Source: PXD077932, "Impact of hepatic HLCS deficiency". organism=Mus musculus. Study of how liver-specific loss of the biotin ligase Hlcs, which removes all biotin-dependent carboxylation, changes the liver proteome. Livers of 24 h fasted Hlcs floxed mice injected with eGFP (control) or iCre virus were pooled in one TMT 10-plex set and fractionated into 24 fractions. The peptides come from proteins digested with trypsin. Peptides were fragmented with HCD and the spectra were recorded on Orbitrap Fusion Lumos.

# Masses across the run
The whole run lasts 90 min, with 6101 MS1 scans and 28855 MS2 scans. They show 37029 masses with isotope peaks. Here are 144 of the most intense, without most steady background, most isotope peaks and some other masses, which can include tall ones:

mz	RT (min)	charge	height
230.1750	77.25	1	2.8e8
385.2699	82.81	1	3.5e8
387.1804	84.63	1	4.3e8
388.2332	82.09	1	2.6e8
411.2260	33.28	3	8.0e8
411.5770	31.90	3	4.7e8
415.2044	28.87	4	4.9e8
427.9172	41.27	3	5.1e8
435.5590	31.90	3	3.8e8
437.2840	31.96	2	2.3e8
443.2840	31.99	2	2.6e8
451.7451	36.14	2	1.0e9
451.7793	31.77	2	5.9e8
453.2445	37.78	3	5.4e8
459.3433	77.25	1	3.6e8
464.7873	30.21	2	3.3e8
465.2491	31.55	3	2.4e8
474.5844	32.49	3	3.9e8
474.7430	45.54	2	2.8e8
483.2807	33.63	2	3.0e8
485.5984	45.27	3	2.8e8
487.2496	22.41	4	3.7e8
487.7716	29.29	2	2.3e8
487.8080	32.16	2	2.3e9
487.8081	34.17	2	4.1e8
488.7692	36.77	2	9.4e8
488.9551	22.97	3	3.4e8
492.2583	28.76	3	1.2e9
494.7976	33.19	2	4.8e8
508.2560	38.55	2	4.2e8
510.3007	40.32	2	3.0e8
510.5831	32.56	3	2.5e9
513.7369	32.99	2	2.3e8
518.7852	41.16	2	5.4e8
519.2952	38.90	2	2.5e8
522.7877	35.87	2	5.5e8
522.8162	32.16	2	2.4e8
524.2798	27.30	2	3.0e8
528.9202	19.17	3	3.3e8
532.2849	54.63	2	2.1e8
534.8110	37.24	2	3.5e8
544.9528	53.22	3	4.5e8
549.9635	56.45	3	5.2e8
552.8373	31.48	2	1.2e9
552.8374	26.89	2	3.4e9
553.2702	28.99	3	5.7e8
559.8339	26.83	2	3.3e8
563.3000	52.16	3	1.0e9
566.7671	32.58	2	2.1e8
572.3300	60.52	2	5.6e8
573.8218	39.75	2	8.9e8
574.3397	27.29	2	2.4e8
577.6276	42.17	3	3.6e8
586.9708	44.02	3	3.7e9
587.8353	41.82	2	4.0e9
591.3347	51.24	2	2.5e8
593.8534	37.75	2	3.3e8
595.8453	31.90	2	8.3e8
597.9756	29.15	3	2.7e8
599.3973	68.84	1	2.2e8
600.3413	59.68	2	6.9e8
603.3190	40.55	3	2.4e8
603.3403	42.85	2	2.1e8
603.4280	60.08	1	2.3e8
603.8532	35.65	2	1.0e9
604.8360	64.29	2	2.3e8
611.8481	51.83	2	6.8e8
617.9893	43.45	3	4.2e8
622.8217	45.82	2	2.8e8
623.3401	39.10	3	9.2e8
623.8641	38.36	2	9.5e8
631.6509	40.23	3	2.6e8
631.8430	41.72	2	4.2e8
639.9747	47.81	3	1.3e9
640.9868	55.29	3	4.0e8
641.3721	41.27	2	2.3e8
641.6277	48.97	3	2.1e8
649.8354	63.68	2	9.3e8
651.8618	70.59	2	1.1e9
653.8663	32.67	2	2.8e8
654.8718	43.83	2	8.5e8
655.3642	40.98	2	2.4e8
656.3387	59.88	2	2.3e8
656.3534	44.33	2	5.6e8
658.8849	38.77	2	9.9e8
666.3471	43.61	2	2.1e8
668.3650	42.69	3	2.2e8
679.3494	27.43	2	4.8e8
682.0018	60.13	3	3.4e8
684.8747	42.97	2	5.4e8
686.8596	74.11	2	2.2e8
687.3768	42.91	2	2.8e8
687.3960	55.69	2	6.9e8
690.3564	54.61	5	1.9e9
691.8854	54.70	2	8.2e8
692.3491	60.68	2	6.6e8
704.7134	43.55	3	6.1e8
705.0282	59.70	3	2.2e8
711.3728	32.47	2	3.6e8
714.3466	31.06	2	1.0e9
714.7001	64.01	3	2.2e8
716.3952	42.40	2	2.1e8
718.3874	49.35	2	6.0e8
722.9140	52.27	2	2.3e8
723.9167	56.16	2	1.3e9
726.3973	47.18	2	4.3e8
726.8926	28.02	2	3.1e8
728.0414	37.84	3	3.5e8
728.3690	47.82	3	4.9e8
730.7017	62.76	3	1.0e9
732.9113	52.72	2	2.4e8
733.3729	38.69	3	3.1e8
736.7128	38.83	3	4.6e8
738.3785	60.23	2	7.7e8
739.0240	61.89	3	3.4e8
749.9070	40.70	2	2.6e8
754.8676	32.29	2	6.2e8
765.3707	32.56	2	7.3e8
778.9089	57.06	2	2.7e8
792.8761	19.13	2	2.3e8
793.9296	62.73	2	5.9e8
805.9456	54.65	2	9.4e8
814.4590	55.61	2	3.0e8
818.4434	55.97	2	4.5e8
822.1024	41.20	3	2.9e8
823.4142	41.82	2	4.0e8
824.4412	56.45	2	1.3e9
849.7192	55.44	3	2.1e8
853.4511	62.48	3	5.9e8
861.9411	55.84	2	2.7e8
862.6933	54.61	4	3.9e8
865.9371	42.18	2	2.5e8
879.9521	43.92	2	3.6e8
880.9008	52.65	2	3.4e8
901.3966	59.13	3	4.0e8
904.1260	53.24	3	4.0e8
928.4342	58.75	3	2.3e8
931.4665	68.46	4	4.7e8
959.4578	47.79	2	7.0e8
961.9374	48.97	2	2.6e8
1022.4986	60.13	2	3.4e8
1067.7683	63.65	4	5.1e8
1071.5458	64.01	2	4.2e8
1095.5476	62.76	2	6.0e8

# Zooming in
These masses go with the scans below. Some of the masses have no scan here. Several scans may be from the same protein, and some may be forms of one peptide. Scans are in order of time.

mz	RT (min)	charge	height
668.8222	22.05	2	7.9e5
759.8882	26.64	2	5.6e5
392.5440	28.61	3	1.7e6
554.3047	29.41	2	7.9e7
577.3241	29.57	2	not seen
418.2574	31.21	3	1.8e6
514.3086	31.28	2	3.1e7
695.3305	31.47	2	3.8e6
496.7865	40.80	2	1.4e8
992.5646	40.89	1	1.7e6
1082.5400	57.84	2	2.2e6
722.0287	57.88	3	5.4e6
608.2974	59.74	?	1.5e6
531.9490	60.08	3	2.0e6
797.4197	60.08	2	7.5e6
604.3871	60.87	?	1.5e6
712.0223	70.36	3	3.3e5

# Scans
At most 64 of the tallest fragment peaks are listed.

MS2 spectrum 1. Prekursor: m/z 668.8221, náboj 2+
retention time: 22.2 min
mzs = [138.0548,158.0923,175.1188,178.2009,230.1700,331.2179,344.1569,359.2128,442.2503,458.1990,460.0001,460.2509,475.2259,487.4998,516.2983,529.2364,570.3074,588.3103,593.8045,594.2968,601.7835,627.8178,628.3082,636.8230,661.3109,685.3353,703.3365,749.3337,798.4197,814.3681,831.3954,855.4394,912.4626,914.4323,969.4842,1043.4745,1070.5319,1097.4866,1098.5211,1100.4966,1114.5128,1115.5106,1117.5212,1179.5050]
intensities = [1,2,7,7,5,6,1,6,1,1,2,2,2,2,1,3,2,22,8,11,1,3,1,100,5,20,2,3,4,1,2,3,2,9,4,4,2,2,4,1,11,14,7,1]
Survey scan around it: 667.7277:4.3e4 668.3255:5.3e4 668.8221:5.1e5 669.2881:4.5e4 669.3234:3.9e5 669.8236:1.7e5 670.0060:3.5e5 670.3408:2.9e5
Hits:
#1 (+229.16)-EM(+15.99)QDLGGGER 0.99
Peak labels:
158.0923  y1-NH3
175.1188  y1
230.1700  intact tag
331.2179  a1
344.1569  y3-NH3
359.2128  b1
442.2503  b2-CH4SO
458.1990  y5-NH3
475.2259  y5
570.3074  b3-CH4SO
588.3103  y6
636.8230  precursor-CH4SO 2+
685.3353  b4-CH4SO
703.3365  y7
749.3337  b4
798.4197  b5-CH4SO
814.3681  y8-NH3
831.3954  y8
855.4394  b6-CH4SO
912.4626  b7-CH4SO
914.4323  y9-CH4SO
969.4842  b8-CH4SO
1098.5211  b9-CH4SO

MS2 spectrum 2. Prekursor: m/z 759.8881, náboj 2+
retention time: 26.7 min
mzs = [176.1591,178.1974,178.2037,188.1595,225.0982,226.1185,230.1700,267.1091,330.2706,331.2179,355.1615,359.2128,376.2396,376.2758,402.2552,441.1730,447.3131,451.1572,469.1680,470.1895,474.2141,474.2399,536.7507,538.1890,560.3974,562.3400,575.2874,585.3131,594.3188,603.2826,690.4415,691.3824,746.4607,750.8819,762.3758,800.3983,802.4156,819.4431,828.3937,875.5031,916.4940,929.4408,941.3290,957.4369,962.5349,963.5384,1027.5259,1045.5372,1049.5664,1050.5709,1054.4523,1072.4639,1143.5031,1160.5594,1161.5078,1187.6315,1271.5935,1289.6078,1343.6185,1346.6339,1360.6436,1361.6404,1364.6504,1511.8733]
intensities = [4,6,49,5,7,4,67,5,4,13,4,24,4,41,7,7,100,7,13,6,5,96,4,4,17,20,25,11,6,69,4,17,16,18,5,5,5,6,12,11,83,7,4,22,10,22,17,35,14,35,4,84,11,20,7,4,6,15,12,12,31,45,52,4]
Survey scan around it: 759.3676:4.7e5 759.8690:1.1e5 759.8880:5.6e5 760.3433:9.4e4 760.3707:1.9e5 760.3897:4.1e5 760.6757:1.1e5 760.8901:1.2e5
Hits:
#1 (+229.16)-EDEPQEDAK(+229.16) 0.99
Peak labels:
226.1185  int. PQ
230.1700  intact tag
331.2179  a1
355.1615  int. EPQ
359.2128  b1
376.2758  y1
447.3131  y2
470.1895  int. DEPQ
474.2399  b2
562.3400  y3
575.2874  a3
603.2826  b3
691.3824  y4
750.8819  precursor-H2O 2+
800.3983  a5
802.4156  y5-NH3
819.4431  y5
828.3937  b5
916.4940  y6
929.4408  a6
957.4369  b6
1027.5259  y7-H2O
1045.5372  y7
1054.4523  b7-H2O
1072.4639  b7
1143.5031  b8
1160.5594  y8

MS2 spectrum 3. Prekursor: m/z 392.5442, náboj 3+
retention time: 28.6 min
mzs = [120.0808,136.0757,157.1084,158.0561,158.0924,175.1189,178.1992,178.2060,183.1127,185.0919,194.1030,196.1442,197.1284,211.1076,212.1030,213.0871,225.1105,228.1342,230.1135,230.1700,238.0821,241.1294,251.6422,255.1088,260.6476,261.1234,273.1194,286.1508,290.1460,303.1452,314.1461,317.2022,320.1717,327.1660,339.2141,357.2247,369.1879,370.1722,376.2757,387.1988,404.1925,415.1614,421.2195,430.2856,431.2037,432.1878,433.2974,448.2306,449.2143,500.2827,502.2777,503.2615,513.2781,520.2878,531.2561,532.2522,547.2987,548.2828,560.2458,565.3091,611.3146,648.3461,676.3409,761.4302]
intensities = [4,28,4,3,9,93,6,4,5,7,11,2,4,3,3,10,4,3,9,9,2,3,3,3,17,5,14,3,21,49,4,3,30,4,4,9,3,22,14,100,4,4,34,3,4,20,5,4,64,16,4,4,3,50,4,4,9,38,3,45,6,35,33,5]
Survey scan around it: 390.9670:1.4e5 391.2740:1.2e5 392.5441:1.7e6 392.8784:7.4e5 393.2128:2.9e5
Hits:
#1 YREVQLPDR 0.99
Peak labels:
136.0757  Imm-Y
157.1084  y1-H2O
158.0924  y1-NH3
175.1189  y1
185.0919  int. PD-CO
194.1030  y3 2+
213.0871  int. PD
225.1105  b3 2+
228.1342  int. VQ
273.1194  y2-NH3
286.1508  int. RE
290.1460  y2
303.1452  b2-NH3
320.1717  b2
369.1879  y3-H2O
370.1722  y3-NH3
387.1988  y3
421.2195  a3
431.2037  b3-H2O
432.1878  b3-NH3
449.2143  b3
500.2827  y4
513.2781  int. REVQ
520.2878  a4
531.2561  b4-NH3
548.2828  b4
611.3146  y5-NH3
648.3461  a5
676.3409  b5

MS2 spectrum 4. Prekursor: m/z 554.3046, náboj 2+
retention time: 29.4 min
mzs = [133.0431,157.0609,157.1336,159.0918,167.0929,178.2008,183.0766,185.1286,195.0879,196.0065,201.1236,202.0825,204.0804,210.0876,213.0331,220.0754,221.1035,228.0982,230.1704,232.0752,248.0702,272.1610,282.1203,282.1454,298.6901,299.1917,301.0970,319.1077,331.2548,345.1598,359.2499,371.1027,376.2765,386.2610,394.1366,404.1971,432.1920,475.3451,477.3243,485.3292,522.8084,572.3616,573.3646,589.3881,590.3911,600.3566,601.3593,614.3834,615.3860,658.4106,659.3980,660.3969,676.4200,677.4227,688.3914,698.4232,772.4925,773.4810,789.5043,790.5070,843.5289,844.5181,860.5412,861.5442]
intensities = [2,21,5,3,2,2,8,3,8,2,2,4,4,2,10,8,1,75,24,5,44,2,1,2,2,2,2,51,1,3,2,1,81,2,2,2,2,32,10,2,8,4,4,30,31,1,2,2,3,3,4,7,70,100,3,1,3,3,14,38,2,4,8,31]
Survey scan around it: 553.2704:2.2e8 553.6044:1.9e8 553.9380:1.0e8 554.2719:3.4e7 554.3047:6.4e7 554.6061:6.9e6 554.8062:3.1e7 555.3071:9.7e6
Hits:
#1 SC(+57.02)ALSNVK(+229.16) 0.99
Peak labels:
133.0431  Imm-C(cam)
157.1336  int. AL-CO
185.1286  int. AL
201.1236  int. LS
202.0825  int. SN
204.0804  int. C(+57.02)A-CO
220.0754  a2
230.1704  intact tag
232.0752  int. C(+57.02)A
248.0702  b2
272.1610  int. ALS
301.0970  b3-H2O
319.1077  b3
345.1598  int. C(+57.02)AL
359.2499  y1-NH3
376.2765  y1
404.1971  a4
432.1920  b4
475.3451  y2
572.3616  y3-NH3
589.3881  y3
658.4106  y4-H2O
659.3980  y4-NH3
676.4200  y4
789.5043  y5
860.5412  y6

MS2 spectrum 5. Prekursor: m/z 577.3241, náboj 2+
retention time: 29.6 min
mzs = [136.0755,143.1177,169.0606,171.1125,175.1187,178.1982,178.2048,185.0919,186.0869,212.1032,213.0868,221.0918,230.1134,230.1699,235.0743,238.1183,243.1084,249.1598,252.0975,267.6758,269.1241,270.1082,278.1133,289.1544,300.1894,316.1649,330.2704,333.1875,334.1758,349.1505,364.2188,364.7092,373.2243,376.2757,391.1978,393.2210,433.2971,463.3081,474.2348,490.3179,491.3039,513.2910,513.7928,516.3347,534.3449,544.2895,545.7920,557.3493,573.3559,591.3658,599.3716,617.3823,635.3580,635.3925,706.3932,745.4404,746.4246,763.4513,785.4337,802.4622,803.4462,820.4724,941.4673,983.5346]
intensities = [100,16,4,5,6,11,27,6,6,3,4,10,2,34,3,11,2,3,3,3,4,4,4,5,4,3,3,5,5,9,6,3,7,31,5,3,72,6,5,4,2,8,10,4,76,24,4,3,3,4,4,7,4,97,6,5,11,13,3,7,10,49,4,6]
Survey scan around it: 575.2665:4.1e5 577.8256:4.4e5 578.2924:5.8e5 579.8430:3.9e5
Hits:
#1 GLYGQTTGK(+229.16) 0.99
Peak labels:
136.0755  Imm-Y
143.1177  a2
171.1125  b2
186.0869  int. GQ
212.1032  int. QT-H2O
221.0918  int. YG
230.1134  int. QT
230.1699  intact tag
316.1649  b3-H2O
334.1758  b3
349.1505  int. YGQ
373.2243  y5-H2O 2+
376.2757  y1
391.1978  b4
433.2971  y2
516.3347  y3-H2O
534.3449  y3
617.3823  y4-H2O
635.3925  y4
745.4404  y5-H2O
746.4246  y5-NH3
763.4513  y5
802.4622  y6-H2O
803.4462  y6-NH3
820.4724  y6
983.5346  y7

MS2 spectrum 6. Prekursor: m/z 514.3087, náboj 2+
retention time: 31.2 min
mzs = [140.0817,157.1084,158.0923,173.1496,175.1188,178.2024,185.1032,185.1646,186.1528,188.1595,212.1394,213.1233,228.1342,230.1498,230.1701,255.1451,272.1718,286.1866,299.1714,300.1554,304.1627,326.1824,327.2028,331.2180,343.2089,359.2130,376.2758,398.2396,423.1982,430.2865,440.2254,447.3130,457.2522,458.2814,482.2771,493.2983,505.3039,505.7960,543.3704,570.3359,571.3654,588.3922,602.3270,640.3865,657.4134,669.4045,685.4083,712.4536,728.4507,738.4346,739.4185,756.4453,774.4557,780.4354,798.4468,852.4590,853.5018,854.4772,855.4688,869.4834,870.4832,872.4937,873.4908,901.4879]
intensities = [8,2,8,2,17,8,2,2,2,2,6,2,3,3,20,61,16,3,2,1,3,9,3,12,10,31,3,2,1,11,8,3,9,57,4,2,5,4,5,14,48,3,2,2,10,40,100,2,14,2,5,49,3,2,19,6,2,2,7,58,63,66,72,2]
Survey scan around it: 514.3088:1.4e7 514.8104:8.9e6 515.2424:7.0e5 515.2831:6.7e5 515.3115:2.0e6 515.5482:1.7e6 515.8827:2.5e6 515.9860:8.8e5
Hits:
#1 (+229.16)-EVINAPR 0.99
Peak labels:
157.1084  y1-H2O
158.0923  y1-NH3
175.1188  y1
228.1342  int. IN
230.1701  intact tag
255.1451  y2-NH3
272.1718  y2
299.1714  int. INA
326.1824  y3-NH3
327.2028  int. VIN
331.2180  a1
343.2089  y3
359.2130  b1
398.2396  int. VINA
430.2865  a2
440.2254  y4-NH3
457.2522  y4
458.2814  b2
505.3039  precursor-H2O 2+
505.7960  precursor-NH3 2+
543.3704  a3
570.3359  y5
571.3654  b3
657.4134  a4
669.4045  y6
685.4083  b4
728.4507  a5
738.4346  b5-H2O
739.4185  b5-NH3
756.4453  b5
853.5018  b6

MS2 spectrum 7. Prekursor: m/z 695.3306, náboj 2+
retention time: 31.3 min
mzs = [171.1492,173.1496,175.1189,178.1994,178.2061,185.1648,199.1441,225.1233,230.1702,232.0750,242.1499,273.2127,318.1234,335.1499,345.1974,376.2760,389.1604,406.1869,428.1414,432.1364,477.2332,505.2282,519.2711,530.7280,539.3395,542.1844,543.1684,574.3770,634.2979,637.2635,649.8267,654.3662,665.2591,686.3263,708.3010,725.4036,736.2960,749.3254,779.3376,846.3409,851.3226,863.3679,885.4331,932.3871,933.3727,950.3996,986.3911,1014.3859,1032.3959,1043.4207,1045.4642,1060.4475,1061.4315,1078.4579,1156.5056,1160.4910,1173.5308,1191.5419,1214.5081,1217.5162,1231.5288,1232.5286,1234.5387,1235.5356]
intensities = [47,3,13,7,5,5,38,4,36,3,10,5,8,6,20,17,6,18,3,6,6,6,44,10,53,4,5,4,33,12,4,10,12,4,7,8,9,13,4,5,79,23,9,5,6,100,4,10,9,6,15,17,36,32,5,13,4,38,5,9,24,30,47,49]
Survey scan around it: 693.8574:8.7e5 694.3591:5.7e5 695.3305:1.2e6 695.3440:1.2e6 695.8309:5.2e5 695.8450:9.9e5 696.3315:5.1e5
Hits:
#1 (+229.16)-DC(+57.02)C(+57.02)ADYK(+229.16) 0.99
Peak labels:
230.1702  intact tag
345.1974  b1
376.2760  y1
477.2332  a2
505.2282  b2
539.3395  y2
637.2635  a3
654.3662  y3
665.2591  b3
686.3263  precursor-H2O 2+
708.3010  a4
725.4036  y4
736.2960  b4
851.3226  b5
885.4331  y5
986.3911  a6
1014.3859  b6
1045.4642  y6

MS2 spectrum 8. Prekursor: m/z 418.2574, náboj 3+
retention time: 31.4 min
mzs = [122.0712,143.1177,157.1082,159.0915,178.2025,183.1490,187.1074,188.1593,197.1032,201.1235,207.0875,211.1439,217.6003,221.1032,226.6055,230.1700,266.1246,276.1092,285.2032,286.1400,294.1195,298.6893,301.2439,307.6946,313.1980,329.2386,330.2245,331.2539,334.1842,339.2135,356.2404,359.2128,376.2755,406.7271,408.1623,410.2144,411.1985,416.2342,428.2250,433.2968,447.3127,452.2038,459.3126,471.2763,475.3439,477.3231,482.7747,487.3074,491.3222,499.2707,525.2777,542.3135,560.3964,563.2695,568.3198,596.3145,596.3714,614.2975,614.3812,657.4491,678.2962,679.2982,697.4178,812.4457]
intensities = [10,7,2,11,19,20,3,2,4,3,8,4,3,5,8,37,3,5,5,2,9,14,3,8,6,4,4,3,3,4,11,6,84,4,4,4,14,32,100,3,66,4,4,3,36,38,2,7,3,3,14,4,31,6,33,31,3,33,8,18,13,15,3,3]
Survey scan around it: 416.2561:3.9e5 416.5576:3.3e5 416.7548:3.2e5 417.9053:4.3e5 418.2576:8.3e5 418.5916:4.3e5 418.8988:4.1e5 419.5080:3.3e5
Hits:
#1 RGVDPAPLAK(+229.16) 0.99
Peak labels:
183.1490  int. PL-CO
197.1032  b2-NH3
211.1439  int. PL
230.1700  intact tag
285.2032  a3
313.1980  b3
376.2755  y1
410.2144  b4-H2O
411.1985  b4-NH3
428.2250  b4
447.3127  y2
525.2777  b5
560.3964  y3
568.3198  a6
596.3145  b6
657.4491  y4

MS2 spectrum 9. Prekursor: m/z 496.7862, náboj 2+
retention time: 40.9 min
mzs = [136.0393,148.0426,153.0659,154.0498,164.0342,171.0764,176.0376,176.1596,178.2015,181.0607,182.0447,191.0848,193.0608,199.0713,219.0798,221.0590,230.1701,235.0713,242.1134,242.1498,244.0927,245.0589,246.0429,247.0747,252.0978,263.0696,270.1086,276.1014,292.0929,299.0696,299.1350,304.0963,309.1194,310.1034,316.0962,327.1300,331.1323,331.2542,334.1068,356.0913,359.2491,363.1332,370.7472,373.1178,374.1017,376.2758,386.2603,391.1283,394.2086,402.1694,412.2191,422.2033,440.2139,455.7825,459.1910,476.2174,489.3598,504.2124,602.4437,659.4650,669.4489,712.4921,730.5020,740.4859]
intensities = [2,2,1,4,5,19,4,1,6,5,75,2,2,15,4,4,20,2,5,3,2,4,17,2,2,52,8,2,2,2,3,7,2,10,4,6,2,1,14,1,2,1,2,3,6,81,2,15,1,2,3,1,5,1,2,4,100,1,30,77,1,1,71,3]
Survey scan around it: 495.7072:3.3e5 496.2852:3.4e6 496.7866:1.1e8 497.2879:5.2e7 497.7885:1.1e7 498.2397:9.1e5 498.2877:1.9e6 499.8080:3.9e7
Hits:
#1 (+42.01)-M(+15.99)SGGLLK(+229.16) 0.90
Peak labels:
230.1701  intact tag
270.1086  b3-CH4SO
316.0962  b3-H2O
327.1300  b4-CH4SO
334.1068  b3
359.2491  y1-NH3
363.1332  a4
373.1178  b4-H2O
376.2758  y1
391.1283  b4
440.2139  b5-CH4SO
476.2174  a5
489.3598  y2
504.2124  b5
602.4437  y3
659.4650  y4

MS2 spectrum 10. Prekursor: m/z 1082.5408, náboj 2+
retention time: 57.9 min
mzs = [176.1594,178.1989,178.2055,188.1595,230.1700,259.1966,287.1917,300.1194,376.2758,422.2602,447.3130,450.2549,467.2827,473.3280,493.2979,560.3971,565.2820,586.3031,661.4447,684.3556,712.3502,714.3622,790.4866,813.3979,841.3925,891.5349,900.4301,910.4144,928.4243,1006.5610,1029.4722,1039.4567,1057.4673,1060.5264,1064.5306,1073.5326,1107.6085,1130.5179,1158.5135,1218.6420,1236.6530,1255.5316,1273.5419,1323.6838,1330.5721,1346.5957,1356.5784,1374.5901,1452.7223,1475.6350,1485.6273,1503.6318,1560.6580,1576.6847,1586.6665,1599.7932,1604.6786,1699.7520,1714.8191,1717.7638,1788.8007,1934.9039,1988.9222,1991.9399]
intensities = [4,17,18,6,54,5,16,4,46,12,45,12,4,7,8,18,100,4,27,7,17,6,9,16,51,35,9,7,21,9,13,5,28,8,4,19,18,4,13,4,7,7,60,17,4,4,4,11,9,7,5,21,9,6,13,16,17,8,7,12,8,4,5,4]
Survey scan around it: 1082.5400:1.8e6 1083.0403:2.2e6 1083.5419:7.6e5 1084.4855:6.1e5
Hits:
#1 (+229.16)-GYDFESETDTETIAK(+229.16) 0.99
Peak labels:
230.1700  intact tag
259.1966  a1
287.1917  b1
376.2758  y1
422.2602  a2
447.3130  y2
450.2549  b2
560.3971  y3
565.2820  b3
661.4447  y4
684.3556  a4
712.3502  b4
790.4866  y5
813.3979  a5
841.3925  b5
891.5349  y6
900.4301  a6
910.4144  b6-H2O
928.4243  b6
1006.5610  y7
1029.4722  a7
1039.4567  b7-H2O
1057.4673  b7
1073.5326  precursor-H2O 2+
1107.6085  y8
1130.5179  a8
1158.5135  b8
1218.6420  y9-H2O
1236.6530  y9
1255.5316  b9-H2O
1273.5419  b9
1323.6838  y10
1346.5957  a10
1356.5784  b10-H2O
1374.5901  b10
1452.7223  y11
1475.6350  a11
1485.6273  b11-H2O
1503.6318  b11
1576.6847  a12
1586.6665  b12-H2O
1599.7932  y12
1604.6786  b12
1699.7520  b13-H2O
1714.8191  y13
1717.7638  b13
1788.8007  b14

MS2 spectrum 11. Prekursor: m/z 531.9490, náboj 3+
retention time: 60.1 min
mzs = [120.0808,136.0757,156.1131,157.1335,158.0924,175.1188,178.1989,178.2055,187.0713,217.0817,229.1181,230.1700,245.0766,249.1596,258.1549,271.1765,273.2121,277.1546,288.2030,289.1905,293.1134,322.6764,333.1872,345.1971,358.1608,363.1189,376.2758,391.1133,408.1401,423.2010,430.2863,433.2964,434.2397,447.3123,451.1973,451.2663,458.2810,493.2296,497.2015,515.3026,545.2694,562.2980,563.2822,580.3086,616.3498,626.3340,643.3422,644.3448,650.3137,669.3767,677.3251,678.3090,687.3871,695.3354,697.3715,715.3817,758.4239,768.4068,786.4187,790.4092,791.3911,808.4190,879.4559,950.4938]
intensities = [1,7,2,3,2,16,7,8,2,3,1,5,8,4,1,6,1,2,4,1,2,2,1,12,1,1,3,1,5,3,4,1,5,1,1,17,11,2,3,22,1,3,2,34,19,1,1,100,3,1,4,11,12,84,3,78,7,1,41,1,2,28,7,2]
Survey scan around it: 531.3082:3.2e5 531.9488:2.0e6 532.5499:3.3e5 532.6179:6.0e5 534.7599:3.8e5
Hits:
#1 (+229.16)-DLGEAALN(+0.98)EYLR 0.99
Peak labels:
136.0757  Imm-Y
158.0924  y1-NH3
175.1188  y1
187.0713  int. GE
217.0817  int. N(+0.98)E-CO
229.1181  int. LN(+0.98)
230.1700  intact tag
245.0766  int. N(+0.98)E
249.1596  int. YL-CO
271.1765  y2-NH3
277.1546  int. YL
288.2030  y2
293.1134  int. EY
345.1971  b1
358.1608  int. LN(+0.98)E
408.1401  int. N(+0.98)EY
430.2863  a2
434.2397  y3-NH3
451.2663  y3
458.2810  b2
515.3026  b3
562.2980  y4-H2O
563.2822  y4-NH3
580.3086  y4
616.3498  a4
626.3340  b4-H2O
644.3448  b4
677.3251  y5-H2O
678.3090  y5-NH3
687.3871  a5
695.3354  y5
697.3715  b5-H2O
715.3817  b5
758.4239  a6
768.4068  b6-H2O
786.4187  b6
790.4092  y6-H2O
791.3911  y6-NH3
808.4190  y6
879.4559  y7
950.4938  y8

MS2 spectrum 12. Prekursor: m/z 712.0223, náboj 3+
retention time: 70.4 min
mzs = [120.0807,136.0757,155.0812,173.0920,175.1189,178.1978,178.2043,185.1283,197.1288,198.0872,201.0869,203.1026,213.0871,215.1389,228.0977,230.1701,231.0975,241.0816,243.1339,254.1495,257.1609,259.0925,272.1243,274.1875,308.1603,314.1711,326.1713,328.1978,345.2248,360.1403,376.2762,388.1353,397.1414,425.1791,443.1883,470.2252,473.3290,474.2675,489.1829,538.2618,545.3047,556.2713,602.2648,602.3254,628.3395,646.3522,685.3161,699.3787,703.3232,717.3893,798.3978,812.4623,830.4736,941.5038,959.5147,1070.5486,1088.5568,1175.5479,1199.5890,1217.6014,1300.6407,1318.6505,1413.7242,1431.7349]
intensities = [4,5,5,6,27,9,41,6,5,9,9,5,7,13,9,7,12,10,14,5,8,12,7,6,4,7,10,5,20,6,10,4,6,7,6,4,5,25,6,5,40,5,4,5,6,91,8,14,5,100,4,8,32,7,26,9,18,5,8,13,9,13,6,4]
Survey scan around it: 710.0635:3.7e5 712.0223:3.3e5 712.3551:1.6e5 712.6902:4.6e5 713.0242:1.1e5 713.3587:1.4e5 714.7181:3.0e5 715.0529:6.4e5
Hits:
#1 GSASSALELTEEELATAEAVR 0.99
Peak labels:
155.0812  int. AT-H2O
173.0920  int. AT
175.1189  y1
185.1283  int. AL
197.1288  int. LT-H2O
198.0872  b3-H2O
201.0869  int. AE
203.1026  int. TE-CO
213.0871  int. TE-H2O
215.1389  int. LT
231.0975  int. TE
241.0816  int. EE-H2O
243.1339  int. LE
257.1609  y2-NH3
259.0925  int. EE
272.1243  int. AEA
274.1875  y2
314.1711  int. ALE
328.1978  y3-NH3
345.2248  y3
360.1403  int. TEE
388.1353  int. EEE
443.1883  b6-H2O
474.2675  y4
489.1829  int. TEEE
545.3047  y5
556.2713  b7-H2O
628.3395  y6-H2O
646.3522  y6
685.3161  b8-H2O
699.3787  y7-H2O
703.3232  b8
717.3893  y7
798.3978  b9-H2O
812.4623  y8-H2O
830.4736  y8
941.5038  y9-H2O
959.5147  y9
1070.5486  y10-H2O
1088.5568  y10
1175.5479  b12
1199.5890  y11-H2O
1217.6014  y11
1300.6407  y12-H2O
1318.6505  y12
1413.7242  y13-H2O
1431.7349  y13

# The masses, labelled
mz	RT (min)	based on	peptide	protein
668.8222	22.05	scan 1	(+229.16)-EM(+15.99)QDLGGGER	DSG1 of Homo sapiens (or a close relative), a contaminant
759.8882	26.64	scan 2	(+229.16)-EDEPQEDAK(+229.16)	Hectd1
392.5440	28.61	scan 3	YREVQLPDR	Ide
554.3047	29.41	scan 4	SC(+57.02)ALSNVK(+229.16)	Aldh1l1
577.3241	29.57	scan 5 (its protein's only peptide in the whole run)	GLYGQTTGK(+229.16)	Sar1a (or a close relative) (rests on one peptide)
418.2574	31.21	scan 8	RGVDPAPLAK(+229.16)	Hectd1
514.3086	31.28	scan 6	(+229.16)-EVINAPR	Aldh1l1
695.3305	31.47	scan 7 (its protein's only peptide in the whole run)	(+229.16)-DC(+57.02)C(+57.02)ADYK(+229.16)	Enpp3 (rests on one peptide)
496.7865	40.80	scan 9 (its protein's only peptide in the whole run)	(+42.01)-M(+15.99)SGGLLK(+229.16)	Ncbp2 (rests on one peptide)
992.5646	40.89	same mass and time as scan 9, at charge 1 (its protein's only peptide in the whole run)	(+42.01)-M(+15.99)SGGLLK(+229.16)	Ncbp2 (rests on one peptide)
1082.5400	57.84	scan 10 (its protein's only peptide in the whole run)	(+229.16)-GYDFESETDTETIAK(+229.16)	Gfpt1 (rests on one peptide)
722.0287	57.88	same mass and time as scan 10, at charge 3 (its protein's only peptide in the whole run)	(+229.16)-GYDFESETDTETIAK(+229.16)	Gfpt1 (rests on one peptide)
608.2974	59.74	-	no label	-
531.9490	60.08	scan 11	(+229.16)-DLGEAALN(+0.98)EYLR	Aldh1l1
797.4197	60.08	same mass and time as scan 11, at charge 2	(+229.16)-DLGEAALN(+0.98)EYLR	Aldh1l1
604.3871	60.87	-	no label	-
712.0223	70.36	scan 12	GSASSALELTEEELATAEAVR	Aldh1l1

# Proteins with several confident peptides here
- Scans 2 and 8: 2 peptides of E3 ubiquitin-protein ligase HECTD1 (Hectd1, Q69ZR2). These scans cover residues 220-229 and 646-654 of its 2618 residues.
- Scans 4, 6, 11 and 12: 4 peptides of Cytosolic 10-formyltetrahydrofolate dehydrogenase (Aldh1l1, Q8R0Y6). These scans cover residues 93-99, 308-328, 661-668 and 883-894 of its 902 residues.